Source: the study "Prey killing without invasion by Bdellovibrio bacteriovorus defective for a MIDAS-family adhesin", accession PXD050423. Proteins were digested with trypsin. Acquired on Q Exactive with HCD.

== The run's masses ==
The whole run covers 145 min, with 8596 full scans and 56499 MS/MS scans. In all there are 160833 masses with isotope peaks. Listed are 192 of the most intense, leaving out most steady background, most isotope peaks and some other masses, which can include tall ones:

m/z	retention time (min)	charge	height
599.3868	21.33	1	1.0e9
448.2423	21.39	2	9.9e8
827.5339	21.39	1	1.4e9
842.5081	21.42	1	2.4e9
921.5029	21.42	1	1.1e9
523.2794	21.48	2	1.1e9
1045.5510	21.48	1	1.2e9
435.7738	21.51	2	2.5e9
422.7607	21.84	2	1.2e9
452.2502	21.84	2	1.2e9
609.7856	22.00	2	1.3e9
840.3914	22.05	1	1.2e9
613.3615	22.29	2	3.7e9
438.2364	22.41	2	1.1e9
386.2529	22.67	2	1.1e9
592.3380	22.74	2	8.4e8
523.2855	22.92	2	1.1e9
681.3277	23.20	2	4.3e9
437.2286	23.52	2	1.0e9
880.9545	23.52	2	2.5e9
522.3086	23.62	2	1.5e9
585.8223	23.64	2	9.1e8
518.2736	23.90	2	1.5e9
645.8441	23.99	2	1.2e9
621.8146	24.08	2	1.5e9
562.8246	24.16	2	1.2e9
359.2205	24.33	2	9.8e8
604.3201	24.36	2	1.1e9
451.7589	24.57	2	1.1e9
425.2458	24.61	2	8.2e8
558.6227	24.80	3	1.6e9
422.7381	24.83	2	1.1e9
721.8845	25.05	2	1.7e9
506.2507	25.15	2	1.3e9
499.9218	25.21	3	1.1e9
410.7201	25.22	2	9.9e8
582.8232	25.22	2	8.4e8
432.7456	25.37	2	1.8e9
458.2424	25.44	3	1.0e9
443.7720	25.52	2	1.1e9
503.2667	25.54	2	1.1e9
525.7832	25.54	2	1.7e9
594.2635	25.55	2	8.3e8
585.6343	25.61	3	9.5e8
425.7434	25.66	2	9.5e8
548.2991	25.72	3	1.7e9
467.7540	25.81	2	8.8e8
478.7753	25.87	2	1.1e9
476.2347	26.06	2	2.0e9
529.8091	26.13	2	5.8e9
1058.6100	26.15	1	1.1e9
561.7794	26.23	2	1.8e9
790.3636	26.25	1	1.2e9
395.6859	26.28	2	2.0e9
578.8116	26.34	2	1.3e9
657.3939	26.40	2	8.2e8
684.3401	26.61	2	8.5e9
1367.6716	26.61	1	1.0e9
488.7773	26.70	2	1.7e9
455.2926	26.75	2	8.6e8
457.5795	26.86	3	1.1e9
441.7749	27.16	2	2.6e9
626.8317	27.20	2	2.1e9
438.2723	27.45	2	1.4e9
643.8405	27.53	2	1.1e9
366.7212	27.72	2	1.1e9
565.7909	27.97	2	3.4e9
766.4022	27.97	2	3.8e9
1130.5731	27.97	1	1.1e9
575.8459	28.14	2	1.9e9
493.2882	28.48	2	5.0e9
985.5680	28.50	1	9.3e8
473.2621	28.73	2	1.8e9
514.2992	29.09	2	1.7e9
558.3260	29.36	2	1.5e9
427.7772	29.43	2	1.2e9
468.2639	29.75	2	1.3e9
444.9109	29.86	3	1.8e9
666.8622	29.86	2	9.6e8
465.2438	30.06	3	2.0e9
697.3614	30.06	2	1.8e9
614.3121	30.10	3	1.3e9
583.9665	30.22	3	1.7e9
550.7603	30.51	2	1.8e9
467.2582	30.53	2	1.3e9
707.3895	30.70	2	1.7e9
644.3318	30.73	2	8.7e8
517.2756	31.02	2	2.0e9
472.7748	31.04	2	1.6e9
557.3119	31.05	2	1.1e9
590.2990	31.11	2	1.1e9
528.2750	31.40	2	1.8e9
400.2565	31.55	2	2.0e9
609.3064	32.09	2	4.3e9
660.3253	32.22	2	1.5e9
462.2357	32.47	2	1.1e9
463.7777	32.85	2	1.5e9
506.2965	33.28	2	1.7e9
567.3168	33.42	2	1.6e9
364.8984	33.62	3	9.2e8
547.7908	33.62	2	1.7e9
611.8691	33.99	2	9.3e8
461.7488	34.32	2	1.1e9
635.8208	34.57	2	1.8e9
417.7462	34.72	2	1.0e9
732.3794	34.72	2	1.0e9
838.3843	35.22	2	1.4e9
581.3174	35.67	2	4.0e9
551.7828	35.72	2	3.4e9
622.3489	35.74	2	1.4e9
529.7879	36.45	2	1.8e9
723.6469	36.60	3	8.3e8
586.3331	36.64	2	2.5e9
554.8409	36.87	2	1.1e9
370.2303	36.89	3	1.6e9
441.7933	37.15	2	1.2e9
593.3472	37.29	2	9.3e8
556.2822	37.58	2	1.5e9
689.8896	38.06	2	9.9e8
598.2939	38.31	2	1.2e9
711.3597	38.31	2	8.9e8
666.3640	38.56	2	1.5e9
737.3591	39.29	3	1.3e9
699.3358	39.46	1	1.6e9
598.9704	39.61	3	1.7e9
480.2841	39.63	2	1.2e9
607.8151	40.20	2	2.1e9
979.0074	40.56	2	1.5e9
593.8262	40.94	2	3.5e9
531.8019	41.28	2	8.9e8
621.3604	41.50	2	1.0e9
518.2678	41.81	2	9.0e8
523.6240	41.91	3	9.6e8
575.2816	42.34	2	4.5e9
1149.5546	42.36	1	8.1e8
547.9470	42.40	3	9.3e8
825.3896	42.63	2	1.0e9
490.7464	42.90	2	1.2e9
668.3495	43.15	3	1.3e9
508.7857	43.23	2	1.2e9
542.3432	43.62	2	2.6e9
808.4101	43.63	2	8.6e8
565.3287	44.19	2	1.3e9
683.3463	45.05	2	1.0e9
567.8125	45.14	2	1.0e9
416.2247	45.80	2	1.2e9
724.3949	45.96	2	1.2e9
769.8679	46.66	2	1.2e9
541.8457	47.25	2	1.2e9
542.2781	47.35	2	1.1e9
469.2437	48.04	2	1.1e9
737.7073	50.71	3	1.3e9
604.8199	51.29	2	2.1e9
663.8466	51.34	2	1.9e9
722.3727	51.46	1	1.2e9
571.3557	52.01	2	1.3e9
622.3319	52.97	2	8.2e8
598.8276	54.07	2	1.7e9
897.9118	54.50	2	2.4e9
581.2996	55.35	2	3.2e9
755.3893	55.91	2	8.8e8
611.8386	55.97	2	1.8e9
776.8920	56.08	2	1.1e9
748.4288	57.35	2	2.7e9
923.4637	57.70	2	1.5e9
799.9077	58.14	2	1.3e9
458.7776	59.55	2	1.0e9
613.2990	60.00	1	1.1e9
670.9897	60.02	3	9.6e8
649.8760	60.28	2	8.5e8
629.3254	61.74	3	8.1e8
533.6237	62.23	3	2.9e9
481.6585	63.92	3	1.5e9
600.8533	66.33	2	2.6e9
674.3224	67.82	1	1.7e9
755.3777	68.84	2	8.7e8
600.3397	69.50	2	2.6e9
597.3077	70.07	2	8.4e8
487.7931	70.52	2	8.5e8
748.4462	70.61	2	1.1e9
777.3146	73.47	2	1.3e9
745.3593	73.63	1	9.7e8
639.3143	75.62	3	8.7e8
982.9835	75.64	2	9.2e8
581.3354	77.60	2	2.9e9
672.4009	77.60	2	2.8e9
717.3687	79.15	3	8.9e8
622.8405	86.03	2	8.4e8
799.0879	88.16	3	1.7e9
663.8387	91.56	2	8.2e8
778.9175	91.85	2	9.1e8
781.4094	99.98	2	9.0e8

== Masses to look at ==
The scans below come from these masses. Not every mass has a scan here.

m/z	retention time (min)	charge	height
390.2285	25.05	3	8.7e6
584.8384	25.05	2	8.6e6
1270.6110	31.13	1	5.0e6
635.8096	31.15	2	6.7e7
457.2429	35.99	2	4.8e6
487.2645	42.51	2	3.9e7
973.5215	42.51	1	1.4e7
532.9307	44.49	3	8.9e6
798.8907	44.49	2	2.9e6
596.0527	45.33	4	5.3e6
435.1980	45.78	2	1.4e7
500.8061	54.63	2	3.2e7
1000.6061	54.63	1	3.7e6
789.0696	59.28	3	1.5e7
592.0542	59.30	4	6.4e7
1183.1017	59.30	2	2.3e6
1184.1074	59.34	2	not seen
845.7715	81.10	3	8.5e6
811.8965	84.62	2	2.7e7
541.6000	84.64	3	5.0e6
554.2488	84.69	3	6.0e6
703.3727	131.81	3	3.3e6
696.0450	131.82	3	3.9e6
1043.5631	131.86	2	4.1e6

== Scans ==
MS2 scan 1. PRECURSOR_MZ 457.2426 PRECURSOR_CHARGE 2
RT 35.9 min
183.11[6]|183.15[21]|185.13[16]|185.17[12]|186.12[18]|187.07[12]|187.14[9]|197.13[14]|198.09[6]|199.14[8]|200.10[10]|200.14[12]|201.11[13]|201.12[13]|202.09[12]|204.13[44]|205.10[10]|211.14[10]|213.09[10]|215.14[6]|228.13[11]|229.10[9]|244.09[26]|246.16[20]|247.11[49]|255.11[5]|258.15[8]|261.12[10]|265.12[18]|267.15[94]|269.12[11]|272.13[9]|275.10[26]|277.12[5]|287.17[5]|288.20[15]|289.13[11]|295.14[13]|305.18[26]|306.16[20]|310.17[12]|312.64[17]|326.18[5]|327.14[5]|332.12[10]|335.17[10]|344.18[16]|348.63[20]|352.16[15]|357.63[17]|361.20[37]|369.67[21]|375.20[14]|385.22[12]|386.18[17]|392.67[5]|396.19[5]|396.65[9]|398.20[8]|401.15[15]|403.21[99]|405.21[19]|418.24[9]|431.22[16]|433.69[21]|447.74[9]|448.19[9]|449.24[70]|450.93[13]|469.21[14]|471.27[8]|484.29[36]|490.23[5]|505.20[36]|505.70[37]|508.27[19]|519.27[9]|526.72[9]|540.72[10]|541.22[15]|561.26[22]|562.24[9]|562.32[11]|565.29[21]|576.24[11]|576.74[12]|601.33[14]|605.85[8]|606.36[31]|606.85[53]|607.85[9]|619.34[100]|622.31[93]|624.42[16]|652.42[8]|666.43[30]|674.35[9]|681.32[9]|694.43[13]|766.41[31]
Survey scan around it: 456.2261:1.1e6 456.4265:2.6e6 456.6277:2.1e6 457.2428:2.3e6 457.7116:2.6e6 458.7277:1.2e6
Peptide: FFGLSGTGK
Confidence in the match: 99%
Other possibilities: none in contention
Peak identities:
y7 619.34
a2 267.15
y5 449.24
y2 204.13
y8 766.41
y3 305.18
y2-H2O 186.12
y5-H2O 431.22
b3 352.16
y8-NH3^2 375.20
y7-H2O 601.33
b2 295.14
y7^2 310.17
y6 562.32
int(GLS) 258.15
y3-H2O 287.17

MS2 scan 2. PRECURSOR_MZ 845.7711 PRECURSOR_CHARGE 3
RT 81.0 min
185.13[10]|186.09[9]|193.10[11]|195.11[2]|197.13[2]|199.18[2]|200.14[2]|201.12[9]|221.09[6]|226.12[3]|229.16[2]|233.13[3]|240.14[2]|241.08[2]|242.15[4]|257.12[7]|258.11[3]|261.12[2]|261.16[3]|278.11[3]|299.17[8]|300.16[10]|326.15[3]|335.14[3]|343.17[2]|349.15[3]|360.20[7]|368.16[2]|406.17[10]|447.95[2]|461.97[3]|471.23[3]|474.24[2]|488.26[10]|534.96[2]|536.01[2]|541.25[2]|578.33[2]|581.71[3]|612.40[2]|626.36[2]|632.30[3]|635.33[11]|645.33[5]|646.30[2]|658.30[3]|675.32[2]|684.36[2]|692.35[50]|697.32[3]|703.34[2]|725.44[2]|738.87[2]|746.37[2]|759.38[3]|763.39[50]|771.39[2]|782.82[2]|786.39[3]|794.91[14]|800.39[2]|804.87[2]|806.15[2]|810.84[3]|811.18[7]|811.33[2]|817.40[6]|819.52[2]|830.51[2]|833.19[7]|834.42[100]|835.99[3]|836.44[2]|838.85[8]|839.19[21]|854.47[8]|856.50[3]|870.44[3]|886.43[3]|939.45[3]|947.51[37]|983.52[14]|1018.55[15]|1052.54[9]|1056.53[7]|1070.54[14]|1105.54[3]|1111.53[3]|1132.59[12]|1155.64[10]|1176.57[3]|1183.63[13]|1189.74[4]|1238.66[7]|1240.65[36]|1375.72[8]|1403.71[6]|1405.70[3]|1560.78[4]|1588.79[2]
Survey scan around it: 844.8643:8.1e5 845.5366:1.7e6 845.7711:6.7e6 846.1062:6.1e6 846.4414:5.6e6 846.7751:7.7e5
Peptide: LADIGRVEESLGYNAIAAGFQGQR
Confidence in the match: 99%
Other possibilities: none in contention
Peak identities:
y8 834.42
y7 763.39
y6 692.35
y9 947.51
b12 1240.65
y10 1018.55
b9 983.52
b15^2 794.91
b10 1070.54
b11 1183.63
y11 1132.59
y5 635.33
int(GY-CO) 193.10
b3 300.16
b2 185.13
y4 488.26
a11 1155.64
int(GYNA) 406.17
int(SL) 201.12
int(NA) 186.09
b10-H2O 1052.54
int(NAI) 299.17
b8 854.47
a13 1375.72
y3 360.20
y8-NH3 817.40
b13 1403.71
int(GY) 221.09
int(YN) 278.11
int(YNA) 349.15
int(GYN) 335.14
b15-NH3^2 786.39
y4-NH3 471.23
b14^2 759.38
b6 626.36
y6-NH3 675.32
b15 1588.79
b7 725.44
y7-NH3 746.37
y3-NH3 343.17

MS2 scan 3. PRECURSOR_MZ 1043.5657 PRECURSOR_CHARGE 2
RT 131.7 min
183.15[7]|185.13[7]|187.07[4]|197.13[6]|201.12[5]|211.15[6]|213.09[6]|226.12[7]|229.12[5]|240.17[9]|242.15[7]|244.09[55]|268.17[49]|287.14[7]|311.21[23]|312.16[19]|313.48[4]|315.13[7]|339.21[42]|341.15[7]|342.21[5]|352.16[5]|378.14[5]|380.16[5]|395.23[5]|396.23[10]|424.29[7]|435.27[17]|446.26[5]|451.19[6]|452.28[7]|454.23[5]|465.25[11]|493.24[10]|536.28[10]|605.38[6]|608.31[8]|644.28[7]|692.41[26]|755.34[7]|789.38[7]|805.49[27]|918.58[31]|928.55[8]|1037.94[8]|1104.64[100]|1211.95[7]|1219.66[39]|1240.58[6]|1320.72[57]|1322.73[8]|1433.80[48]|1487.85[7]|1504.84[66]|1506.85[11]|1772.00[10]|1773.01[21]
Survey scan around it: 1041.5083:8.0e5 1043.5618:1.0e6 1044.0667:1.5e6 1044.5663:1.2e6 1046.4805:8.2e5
Peptide: GADAPGIALTDGEILSGIFLR
Confidence in the match: 99%
Other possibilities: none in contention
Peak identities:
y10 1104.64
y14 1504.84
y12 1320.72
b3 244.09
int(PGI) 268.17
y13 1433.80
int(APGI) 339.21
y11 1219.66
y8 918.58
y7 805.49
y6 692.41
y17 M+1 1773.01
y3 435.27
y17 1772.00
int(PGIAL) 452.28
int(APG) 226.12
int(DAPG) 341.15
a4 287.14
b4 315.13
int(IA) 185.13
int(GIA) 242.15
y5 605.38
b6-H2O 451.19
int(LS) 201.12
int(AD) 187.07

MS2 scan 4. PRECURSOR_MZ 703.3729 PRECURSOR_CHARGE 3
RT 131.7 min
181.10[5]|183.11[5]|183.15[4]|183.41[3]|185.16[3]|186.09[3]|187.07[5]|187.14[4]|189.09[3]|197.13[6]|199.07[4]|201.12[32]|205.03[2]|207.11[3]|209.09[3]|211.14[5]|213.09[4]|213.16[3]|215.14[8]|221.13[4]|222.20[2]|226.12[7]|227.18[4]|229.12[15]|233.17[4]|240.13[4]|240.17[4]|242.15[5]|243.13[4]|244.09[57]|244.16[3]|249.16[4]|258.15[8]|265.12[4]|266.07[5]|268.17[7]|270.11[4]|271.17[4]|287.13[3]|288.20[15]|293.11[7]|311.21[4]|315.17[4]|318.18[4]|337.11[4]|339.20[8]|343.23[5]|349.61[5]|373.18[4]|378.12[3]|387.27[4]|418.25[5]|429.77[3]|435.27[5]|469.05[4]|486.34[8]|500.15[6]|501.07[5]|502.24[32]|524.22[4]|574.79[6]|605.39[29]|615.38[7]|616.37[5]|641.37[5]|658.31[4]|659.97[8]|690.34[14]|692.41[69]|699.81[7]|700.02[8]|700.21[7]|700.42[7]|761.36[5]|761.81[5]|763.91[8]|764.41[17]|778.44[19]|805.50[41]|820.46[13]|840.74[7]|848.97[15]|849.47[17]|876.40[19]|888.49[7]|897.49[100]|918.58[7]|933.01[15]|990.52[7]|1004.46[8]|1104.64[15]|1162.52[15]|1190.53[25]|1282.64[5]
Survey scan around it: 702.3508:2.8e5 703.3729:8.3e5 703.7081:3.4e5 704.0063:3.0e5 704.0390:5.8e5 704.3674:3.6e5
Compared with scan 3, this peptide measures about 21.98 Da heavier. The peaks in common include that scan's b3, y3, y5, y6, y7, y8 and y10.
Peptide: GADAPGIALTDGEILSGIFLR, carrying a sodium ion in place of a proton (+21.982 Da) at an undetermined site
Confidence in the match: 90%
Other possibilities: none in contention
Peak identities:
y17^2 897.49
y6 692.41
b3 244.09
y7 805.50
int(LS) 201.12
y5 605.39
b13 1190.53
y16^2 M+1 849.47
y18^2 933.01
y2 288.20
y10 1104.64
y16^2 848.97
y15^2 820.46
int(APGI) 339.20
y14^2 763.91
int(LT) 215.14
b11 1004.46
int(LSG) 258.15
y19^2 990.52
int(APG) 226.12
int(PGI) 268.17
y8 918.58
y17-H2O^2 888.49
int(LT-H2O) 197.13
y3 435.27
int(LS-H2O) 183.11
int(AD) 187.07
y3-NH3 418.25
int(GIA) 242.15
int(LT-CO) 187.14
int(LSG-H2O) 240.13
int(EI) 243.13
int(IL) 227.18
y2-NH3 271.17

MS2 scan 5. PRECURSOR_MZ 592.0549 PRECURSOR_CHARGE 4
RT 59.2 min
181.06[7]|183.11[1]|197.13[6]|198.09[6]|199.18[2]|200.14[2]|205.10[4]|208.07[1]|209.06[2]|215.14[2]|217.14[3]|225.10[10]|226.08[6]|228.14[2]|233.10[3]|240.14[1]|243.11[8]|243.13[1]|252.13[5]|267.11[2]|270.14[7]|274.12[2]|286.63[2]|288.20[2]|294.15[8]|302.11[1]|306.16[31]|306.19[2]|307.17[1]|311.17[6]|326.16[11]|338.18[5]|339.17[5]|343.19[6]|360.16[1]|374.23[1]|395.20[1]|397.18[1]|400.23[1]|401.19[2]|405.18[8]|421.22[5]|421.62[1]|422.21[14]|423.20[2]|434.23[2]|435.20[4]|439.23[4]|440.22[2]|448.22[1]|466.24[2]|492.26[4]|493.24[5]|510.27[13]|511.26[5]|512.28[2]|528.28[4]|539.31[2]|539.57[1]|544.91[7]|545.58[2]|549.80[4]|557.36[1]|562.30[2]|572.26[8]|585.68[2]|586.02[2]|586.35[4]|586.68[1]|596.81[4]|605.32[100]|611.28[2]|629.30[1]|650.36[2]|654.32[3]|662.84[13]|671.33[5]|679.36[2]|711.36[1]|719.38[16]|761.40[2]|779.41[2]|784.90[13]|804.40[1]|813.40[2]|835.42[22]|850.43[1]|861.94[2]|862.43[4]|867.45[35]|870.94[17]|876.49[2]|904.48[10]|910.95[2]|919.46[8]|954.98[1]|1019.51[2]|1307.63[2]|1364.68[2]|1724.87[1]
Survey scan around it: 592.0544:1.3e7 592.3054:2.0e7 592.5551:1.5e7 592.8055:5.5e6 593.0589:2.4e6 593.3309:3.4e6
Peptide: QNLTAPATMIDWRPVVHEMR
Confidence in the match: 99%
Other possibilities: none in contention
Peak identities:
y9^2 605.32
y7 867.45
y2 306.16
y13^2 835.42
y14^2 870.94
y11^2 719.38
b5-H2O 510.27
y10^2 662.84
y12^2 784.90
b2-H2O 225.10
y15^2 919.46
b2 243.11
y4 572.26
int(TAP) 270.14
int(PV) 197.13
int(WR) 343.19
b2-NH3 226.08
int(TAP-H2O) 252.13
b3-NH3 339.17
y5 671.33
b3-H2O 338.18
y3 435.20
y9-NH3^2 596.81
y14-NH3^2 862.43
b5 528.28
b4-H2O 439.23
int(TM-CO) 205.10
y10-NH3^2 654.32
int(TM) 233.10
y14-H2O^2 861.94
int(NL) 228.14
b8-H2O 779.41
int(NL-CO) 200.14
b4-NH3 440.22
y7^2 434.23
y4^2 286.63
y10-NH3 1307.63
y8^2 512.28
int(LT) 215.14
y15-NH3^2 910.95
int(HE) 267.11
int(DW-CO) 274.12
int(WRPV) 539.31
int(PATM) 401.19
int(PVVHE) 562.30
y7-NH3 850.43
y16^2 954.98
int(PATMID) 629.30
int(APA) 240.14
int(MID) 360.16
int(DW) 302.11

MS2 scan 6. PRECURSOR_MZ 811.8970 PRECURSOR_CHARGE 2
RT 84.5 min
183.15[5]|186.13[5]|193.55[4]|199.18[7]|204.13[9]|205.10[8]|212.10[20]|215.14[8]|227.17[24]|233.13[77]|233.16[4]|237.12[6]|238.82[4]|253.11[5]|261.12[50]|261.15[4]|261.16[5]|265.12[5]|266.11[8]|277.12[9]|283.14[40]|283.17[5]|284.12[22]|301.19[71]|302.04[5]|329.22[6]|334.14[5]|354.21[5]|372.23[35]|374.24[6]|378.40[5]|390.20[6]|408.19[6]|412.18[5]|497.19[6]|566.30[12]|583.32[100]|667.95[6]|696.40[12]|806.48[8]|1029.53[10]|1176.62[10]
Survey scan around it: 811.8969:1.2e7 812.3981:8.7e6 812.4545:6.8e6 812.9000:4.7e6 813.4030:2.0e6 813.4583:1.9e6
Peptide: DAPYFGFEIPNAPGK
Confidence in the match: 99%
Other possibilities: none in contention
Peak identities:
y6 583.32
int(PY-CO) 233.13
y3 301.19
int(PY) 261.12
int(PNA) 283.14
y4 372.23
b3 284.12
int(PN) 212.10
y7 696.40
y6-NH3 566.30
y10 1029.53
y11 1176.62
int(FE) 277.12
y2 204.13
int(FG) 205.10
b3-H2O 266.11
int(PYF) 408.19
int(GFE) 334.14
y4-H2O 354.21
y2-H2O 186.13

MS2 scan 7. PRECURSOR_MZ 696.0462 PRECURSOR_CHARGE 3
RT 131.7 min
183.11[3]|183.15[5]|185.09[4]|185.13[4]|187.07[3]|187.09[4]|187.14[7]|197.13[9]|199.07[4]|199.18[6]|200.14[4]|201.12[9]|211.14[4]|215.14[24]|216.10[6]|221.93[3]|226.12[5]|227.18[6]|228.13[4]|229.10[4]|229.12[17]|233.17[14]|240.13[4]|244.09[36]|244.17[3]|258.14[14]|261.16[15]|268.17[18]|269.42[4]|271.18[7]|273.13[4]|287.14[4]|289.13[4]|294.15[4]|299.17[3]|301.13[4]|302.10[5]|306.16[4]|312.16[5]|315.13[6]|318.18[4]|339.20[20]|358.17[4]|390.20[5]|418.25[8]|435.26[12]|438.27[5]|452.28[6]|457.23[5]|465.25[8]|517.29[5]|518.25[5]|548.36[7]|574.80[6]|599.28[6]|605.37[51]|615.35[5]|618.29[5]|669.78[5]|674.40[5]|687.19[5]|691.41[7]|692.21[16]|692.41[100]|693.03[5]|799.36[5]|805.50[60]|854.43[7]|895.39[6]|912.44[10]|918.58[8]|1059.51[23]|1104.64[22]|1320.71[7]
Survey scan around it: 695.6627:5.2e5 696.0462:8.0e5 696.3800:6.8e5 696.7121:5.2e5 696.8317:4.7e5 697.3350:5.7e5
The same neutral mass as scan 3, at another charge and at about the same time. Recurring here: that scan's b4, y3, y5, y6, y7, y8, y10 and y12.
Peptide: GADAPGIALTDGEILSGIFLR
Confidence in the match: 99%
Other possibilities: none in contention
Peak identities:
y6 692.41
y7 805.50
y5 605.37
b3 244.09
int(LT) 215.14
y10 1104.64
int(APGI) 339.20
int(PGI) 268.17
int(IF) 261.16
int(IF-CO) 233.17
int(LSG) 258.14
y3 435.26
int(LT-H2O) 197.13
int(LS) 201.12
y3-NH3 418.25
y8 918.58
int(LT-CO) 187.14
y2-NH3 271.18
y12 1320.71
y4 548.36
int(IL-CO) 199.18
b4 315.13
int(IL) 227.18
int(PGIAL) 452.28
a3 216.10
y6-H2O 674.40
int(DGE) 302.10
int(APG) 226.12
int(IA) 185.13
a4 287.14
int(GIF) 318.18
int(LSG-H2O) 240.13
int(AD) 187.07
int(LS-H2O) 183.11

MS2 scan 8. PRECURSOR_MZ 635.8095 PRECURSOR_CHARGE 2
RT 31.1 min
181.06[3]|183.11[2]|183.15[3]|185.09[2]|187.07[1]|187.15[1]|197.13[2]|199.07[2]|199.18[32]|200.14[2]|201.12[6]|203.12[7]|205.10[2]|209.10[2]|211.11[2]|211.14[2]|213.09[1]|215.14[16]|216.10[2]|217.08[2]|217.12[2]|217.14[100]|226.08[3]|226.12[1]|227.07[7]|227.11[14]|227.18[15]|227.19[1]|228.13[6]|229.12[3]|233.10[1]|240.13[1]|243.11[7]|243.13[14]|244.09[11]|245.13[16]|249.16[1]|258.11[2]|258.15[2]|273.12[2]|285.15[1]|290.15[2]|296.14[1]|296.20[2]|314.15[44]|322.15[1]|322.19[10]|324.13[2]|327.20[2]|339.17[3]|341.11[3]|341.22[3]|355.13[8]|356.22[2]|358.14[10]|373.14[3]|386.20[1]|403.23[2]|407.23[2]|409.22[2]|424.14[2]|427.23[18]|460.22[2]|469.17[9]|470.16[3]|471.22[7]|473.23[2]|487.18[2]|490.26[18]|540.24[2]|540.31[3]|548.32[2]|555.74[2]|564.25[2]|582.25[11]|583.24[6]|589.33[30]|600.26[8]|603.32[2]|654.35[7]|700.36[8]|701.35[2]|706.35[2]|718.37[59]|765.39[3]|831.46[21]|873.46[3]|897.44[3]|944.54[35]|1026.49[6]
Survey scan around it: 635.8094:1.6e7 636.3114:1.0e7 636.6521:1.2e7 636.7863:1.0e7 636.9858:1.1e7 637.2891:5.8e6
Peptide: MLEDQNLISAH
Confidence in the match: 99%
Other possibilities: none in contention
Peak identities:
a2 217.14
y3 314.15
y4 427.23
b2 245.13
y2 227.11
int(EDQ-H2O) 355.13
y6 654.35
int(DQNL) 471.22
y9 1026.49
y5 540.31
y8 897.44
int(EDQ) 373.14
int(NLI) 341.22
y7-NH3 765.39
int(EDQN) 487.18
y2-H2O 209.10
y4-H2O 409.22
y3-H2O 296.14

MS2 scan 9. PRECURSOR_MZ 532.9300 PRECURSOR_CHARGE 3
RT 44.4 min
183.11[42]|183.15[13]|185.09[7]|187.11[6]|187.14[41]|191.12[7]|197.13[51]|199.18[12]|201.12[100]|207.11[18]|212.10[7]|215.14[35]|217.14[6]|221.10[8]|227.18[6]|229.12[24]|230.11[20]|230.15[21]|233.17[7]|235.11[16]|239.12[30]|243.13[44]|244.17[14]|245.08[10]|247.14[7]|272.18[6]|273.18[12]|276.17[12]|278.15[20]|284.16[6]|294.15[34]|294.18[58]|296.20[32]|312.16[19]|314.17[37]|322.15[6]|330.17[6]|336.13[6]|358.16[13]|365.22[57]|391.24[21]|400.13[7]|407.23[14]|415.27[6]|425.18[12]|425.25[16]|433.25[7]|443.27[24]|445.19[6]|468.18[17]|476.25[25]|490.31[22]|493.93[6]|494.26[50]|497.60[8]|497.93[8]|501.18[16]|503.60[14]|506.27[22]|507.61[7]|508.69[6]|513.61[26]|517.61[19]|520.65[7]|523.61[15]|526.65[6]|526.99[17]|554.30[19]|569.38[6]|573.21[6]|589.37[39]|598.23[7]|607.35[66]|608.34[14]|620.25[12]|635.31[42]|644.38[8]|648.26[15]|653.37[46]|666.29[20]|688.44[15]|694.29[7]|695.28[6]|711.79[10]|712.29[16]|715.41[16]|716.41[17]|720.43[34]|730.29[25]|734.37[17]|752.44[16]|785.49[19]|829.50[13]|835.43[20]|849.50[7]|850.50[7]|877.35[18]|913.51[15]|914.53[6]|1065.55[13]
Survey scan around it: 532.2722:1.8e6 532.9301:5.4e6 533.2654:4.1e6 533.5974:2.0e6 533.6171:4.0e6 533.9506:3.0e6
Peptide: TQTHM[+15.9949]DFIIEAFK
Confidence in the match: 99%
Other possibilities: none in contention
Peak identities:
y5 607.35
y2 294.18
y3 365.22
y4 494.26
y3^2 183.11
int(IEA) 314.17
y6 720.43
y4-H2O 476.25
b6 730.29
b6-CH4SO 666.29
b2 230.11
b7 877.35
int(THM[+15.9949]D) 501.18
y7-H2O^2 425.25
y2-H2O 276.17
b5-NH3 598.23
int(HM[+15.9949]D) 400.13
y7-H2O M+1 850.50
y7-H2O 849.50
b2-H2O 212.10

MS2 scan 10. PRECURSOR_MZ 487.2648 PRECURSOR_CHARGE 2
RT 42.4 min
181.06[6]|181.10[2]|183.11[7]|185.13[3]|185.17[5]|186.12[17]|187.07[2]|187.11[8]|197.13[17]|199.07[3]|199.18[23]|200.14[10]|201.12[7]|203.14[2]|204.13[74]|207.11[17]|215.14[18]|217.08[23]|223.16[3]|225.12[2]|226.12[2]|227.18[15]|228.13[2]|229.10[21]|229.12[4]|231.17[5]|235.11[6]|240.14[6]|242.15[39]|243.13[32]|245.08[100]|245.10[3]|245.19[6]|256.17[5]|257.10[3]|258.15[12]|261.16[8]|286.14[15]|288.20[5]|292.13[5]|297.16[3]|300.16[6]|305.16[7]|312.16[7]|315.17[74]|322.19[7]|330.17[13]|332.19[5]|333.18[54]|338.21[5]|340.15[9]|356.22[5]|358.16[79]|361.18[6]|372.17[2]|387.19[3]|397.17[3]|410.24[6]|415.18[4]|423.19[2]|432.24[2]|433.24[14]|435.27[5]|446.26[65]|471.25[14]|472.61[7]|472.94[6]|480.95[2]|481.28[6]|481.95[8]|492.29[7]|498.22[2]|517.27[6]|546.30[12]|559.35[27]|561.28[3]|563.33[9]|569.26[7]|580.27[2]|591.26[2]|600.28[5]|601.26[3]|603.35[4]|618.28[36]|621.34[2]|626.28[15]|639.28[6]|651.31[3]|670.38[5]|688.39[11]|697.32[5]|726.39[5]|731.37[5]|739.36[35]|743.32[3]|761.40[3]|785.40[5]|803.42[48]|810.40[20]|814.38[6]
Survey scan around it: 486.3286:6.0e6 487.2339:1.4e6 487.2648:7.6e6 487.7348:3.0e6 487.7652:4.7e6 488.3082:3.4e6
Peptide: GIDEILEGK
Confidence in the match: 99%
Other possibilities: none in contention
Peak identities:
int(IDE) 358.16
y3-H2O 315.17
y2 204.13
y4 446.26
y3 333.18
y7 803.42
y5 559.35
y2-H2O 186.12
b3 286.14
int(IDEI) 471.25
a3 258.15
y6 688.39
int(IDE-H2O) 340.15
y2-NH3 187.11
int(LEG) 300.16
y6-H2O 670.38
int(EIL) 356.22
y7-H2O 785.40
int(EIL-H2O) 338.21
b4 415.18
b4-H2O 397.17
a4 387.19

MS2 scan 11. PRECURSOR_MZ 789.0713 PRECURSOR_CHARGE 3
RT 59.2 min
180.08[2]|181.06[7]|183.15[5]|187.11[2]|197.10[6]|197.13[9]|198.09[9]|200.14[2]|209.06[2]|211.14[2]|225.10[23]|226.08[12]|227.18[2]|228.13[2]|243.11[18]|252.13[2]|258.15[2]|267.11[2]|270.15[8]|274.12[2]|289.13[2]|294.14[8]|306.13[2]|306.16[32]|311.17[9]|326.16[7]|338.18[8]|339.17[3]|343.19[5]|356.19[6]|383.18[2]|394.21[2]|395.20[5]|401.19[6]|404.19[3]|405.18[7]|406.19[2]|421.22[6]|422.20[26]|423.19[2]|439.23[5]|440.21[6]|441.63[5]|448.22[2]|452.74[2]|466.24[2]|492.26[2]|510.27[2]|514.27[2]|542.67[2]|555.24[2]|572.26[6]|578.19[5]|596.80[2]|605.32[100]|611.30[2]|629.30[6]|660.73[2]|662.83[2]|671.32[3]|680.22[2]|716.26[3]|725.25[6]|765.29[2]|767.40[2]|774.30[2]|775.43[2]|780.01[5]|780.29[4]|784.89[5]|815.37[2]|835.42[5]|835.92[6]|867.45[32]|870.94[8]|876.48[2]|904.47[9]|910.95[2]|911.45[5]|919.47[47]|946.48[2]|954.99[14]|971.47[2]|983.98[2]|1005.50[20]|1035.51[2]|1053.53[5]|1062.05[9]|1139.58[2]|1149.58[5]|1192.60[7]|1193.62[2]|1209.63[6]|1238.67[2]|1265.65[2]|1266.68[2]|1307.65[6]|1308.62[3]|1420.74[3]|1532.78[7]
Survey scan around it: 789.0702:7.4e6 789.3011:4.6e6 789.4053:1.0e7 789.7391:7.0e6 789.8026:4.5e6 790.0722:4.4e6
Same neutral mass as scan 5, at another charge and at about the same time. Recurring here: that scan's y7, y9^2, y10^2, y12^2, y13^2, y14^2, y15^2 and y16^2.
Peptide: QNLTAPATMIDWRPVVHEMR
Confidence in the match: 99%
Other possibilities: none in contention
Peak identities:
y9^2 605.32
y15^2 919.47
y7 867.45
y2 306.16
b2-H2O 225.10
y17^2 1005.50
b2 243.11
y16^2 954.99
b2-NH3 226.08
y18^2 1062.05
int(PV) 197.13
int(TAP) 270.15
b3-H2O 338.18
y14^2 870.94
y9-NH3 1192.60
y9 1209.63
int(PATMID) 629.30
y4 572.26
y10-NH3 1307.65
b4-NH3 440.21
y13^2 M+1 835.92
int(PATM) 401.19
b3 356.19
y18-NH3^2 1053.53
y12^2 784.89
b4-H2O 439.23
int(WR) 343.19
y13^2 835.42
y5 671.32
b3-NH3 339.17
y4-NH3 555.24
int(TAP-H2O) 252.13
int(PATMI) 514.27
y16-NH3^2 946.48
b5-H2O 510.27
int(NL) 228.13
y9-NH3^2 596.80
y15-NH3^2 910.95
y10^2 662.83
int(HE) 267.11
int(NL-CO) 200.14
y2-NH3 289.13

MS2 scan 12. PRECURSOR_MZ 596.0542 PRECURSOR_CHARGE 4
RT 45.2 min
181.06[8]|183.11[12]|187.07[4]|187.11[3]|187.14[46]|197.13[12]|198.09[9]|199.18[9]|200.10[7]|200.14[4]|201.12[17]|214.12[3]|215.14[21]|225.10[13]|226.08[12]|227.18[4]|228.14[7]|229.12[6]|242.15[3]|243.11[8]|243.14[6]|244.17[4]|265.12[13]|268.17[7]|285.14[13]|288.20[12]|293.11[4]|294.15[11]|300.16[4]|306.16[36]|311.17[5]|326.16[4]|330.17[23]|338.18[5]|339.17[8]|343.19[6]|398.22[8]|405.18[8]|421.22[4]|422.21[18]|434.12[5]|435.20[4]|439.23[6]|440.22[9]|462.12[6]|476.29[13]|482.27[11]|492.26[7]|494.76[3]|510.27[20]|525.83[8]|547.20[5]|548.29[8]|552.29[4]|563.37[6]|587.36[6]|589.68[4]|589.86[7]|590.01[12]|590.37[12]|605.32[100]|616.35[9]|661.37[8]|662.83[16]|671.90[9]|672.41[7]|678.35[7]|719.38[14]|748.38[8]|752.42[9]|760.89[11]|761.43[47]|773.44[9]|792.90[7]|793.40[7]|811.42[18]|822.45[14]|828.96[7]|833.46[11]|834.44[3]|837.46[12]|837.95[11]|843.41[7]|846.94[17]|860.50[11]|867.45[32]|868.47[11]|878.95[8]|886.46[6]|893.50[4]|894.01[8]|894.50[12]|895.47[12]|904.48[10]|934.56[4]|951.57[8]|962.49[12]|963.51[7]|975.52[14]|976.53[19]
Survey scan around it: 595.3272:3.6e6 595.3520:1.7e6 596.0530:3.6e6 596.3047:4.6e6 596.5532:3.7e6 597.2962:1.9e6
Against scan 11, the neutral mass is about 16.00 Da heavier. The peaks in common include scan 11's b2, y2, y7, y9^2 and y10^2. Shifted by that mass, divided by the ion's charge: scan 11's y12^2 to 792.90, y13^2 to 843.41, y14^2 to 878.95.
Peptide: QNLTAPATM[+15.9949]IDWRPVVHEMR
Confidence in the match: 99%
Other possibilities: none in contention
Peak identities:
y9^2 605.32
y2 306.16
y7 867.45
b5-H2O 510.27
y13-CH4SO^2 811.42
b15-H2O^2 846.94
y10^2 662.83
y11^2 719.38
b2-H2O 225.10
b2-NH3 226.08
y12-CH4SO^2 760.89
b4-NH3 440.22
y14^2 878.95
b2 243.11
b3-NH3 339.17
b7-H2O 678.35
y13^2 843.41
y12^2 M+1 793.40
y12^2 792.90
b4-H2O 439.23
b3-H2O 338.18
y3 435.20

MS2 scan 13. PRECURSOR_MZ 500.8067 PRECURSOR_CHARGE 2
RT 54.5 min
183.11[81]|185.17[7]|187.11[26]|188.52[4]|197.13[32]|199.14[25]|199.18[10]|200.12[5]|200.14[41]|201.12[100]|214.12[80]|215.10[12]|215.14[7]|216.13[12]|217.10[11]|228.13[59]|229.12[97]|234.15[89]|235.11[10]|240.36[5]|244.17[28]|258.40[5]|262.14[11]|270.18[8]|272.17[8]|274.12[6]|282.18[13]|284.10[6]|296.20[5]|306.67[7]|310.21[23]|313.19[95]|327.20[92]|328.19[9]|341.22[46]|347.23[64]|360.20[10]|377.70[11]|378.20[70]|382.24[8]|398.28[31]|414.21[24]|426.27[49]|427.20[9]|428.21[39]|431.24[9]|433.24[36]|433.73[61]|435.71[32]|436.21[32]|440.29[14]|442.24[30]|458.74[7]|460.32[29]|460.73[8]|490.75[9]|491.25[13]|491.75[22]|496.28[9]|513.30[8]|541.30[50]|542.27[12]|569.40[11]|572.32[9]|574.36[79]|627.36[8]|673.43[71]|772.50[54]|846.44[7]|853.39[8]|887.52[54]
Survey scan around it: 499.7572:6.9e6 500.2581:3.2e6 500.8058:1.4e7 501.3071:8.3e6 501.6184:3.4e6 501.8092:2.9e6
Peptide: LDVVNLISK
Confidence in the match: 99%
Other possibilities: none in contention
Peak identities:
a2 201.12
b2 229.12
int(VVN) 313.19
int(VNL) 327.20
y2 234.15
y5 574.36
y6 673.43
y3 347.23
y7 772.50
y8 887.52
b5 541.30
int(VVNL) 426.27
int(NLI) 341.22
int(DVVN) 428.21
y4 460.32
int(VNLI) 440.29
y2-H2O 216.13
b3 328.19
a5 513.30

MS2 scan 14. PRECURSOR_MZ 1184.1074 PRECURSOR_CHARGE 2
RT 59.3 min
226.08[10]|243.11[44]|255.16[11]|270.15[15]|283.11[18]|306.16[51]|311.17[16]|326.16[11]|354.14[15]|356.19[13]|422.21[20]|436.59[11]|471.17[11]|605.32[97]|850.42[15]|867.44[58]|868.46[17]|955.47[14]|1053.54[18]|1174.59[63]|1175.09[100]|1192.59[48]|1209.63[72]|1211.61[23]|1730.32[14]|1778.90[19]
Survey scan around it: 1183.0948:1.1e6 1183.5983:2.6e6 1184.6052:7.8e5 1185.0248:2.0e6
Peptide: QNLTAPATMIDWRPVVHEMR isolated at M+2
Confidence in the match: 90%
Other possibilities: none in contention
Peak identities:
precursor-NH3^2 M+1 1175.09
y9 1209.63
precursor-NH3^2 1174.59
y7 867.44
y2 306.16
y9-NH3 1192.59
b2 243.11
y18-NH3^2 1053.54
int(TAP) 270.15
y7-NH3 850.42
b3 356.19
b2-NH3 226.08

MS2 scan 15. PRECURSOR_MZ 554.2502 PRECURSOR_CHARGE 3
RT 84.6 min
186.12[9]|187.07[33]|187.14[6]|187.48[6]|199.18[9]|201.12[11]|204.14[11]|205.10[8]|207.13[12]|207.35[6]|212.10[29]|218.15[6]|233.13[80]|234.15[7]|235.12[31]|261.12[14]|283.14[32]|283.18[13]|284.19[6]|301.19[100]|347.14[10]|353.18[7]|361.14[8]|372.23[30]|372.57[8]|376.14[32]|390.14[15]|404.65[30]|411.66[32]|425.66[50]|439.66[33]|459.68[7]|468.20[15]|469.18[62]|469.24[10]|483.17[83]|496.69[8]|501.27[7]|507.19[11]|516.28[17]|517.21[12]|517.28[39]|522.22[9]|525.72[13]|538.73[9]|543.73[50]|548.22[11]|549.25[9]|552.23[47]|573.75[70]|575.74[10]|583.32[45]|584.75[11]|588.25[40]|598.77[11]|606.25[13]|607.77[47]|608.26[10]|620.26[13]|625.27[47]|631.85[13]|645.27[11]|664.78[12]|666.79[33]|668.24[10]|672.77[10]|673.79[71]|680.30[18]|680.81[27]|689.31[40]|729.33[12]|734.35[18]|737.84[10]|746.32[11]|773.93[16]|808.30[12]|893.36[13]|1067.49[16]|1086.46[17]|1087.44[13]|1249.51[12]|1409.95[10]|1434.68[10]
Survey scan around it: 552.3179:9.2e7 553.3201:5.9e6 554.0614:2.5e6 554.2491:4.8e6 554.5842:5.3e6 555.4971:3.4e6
Compared with scan 6, the neutral mass is about 37.95 Da heavier. The peaks in common include that scan's y2, y3, y4 and y6. Shifted by that mass: scan 6's y10 to 1067.49.
Peptide: DAPYFGFEIPNAPGK + a calcium ion in place of two protons (+37.947 Da) (site open)
Confidence in the match: 90%
Other possibilities: none in contention
Peak identities:
y3 301.19
y11^2 607.77
y6 583.32
y12^2 689.31
b2 187.07
int(PNA) 283.14
y4 372.23
y12-H2O^2 680.30
y10 1067.49
y3-H2O 283.18
y13-NH3^2 729.33
y2 204.14
y13^2 737.84
y2-H2O 186.12

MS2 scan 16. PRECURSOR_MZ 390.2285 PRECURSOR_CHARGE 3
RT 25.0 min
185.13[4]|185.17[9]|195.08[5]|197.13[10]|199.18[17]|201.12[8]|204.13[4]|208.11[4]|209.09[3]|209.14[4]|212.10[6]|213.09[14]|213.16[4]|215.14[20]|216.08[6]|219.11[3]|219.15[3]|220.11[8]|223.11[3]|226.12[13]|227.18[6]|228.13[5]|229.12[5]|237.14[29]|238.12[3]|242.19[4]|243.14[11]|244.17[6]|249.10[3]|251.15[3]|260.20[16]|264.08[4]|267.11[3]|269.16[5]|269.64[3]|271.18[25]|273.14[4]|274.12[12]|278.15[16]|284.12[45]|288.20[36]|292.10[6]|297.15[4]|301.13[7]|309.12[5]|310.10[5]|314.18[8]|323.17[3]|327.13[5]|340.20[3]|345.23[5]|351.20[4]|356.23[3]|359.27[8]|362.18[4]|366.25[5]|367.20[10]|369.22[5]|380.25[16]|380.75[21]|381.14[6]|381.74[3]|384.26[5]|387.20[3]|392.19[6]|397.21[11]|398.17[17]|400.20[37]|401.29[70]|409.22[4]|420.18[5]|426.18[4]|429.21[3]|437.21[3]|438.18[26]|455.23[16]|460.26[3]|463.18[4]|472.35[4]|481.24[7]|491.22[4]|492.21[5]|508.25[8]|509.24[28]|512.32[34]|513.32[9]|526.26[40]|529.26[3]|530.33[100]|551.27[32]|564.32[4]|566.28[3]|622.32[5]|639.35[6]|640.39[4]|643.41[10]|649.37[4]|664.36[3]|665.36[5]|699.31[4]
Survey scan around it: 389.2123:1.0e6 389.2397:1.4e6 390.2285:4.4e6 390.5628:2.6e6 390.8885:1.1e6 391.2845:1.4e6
Peptide: KNPDALELIR
Confidence in the match: 99%
Other possibilities: none in contention
Peak identities:
y4 530.33
y3 401.29
int(PDA) 284.12
b5 526.26
y2 288.20
y4-H2O 512.32
b5-NH3 509.24
y2-NH3 271.18
int(NPDA) 398.17
b4 455.23
b2-NH3 226.12
int(PDAL) 397.21
y5 643.41
b5-H2O 508.25
b6 639.35
y3-NH3 384.26
b6-NH3 622.32
int(NPD) 327.13
b4-H2O 437.21
b4-H2O^2 219.11
b3-NH3 323.17
b3 340.20

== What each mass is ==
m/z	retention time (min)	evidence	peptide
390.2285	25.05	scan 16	KNPDALELIR
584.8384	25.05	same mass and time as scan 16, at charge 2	KNPDALELIR
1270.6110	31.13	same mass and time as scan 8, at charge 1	MLEDQNLISAH
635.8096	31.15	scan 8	MLEDQNLISAH
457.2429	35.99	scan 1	FFGLSGTGK
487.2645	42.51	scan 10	GIDEILEGK
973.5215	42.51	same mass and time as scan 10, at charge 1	GIDEILEGK
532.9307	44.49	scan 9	TQTHM[+15.9949]DFIIEAFK
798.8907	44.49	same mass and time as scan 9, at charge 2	TQTHM[+15.9949]DFIIEAFK
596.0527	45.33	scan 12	QNLTAPATM[+15.9949]IDWRPVVHEMR
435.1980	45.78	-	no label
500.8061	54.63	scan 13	LDVVNLISK
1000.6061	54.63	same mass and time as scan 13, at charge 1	LDVVNLISK
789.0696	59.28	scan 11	QNLTAPATMIDWRPVVHEMR
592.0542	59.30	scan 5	QNLTAPATMIDWRPVVHEMR
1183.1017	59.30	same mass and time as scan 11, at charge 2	QNLTAPATMIDWRPVVHEMR
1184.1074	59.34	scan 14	QNLTAPATMIDWRPVVHEMR isolated at M+2
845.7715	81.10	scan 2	LADIGRVEESLGYNAIAAGFQGQR
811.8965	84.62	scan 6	DAPYFGFEIPNAPGK
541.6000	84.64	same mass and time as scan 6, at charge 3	DAPYFGFEIPNAPGK
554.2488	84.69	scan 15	DAPYFGFEIPNAPGK with a calcium ion in place of two protons (+37.947 Da) (unlocalised)
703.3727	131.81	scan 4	GADAPGIALTDGEILSGIFLR with a sodium ion in place of a proton (+21.982 Da); the site is not settled
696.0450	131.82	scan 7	GADAPGIALTDGEILSGIFLR
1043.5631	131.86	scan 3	GADAPGIALTDGEILSGIFLR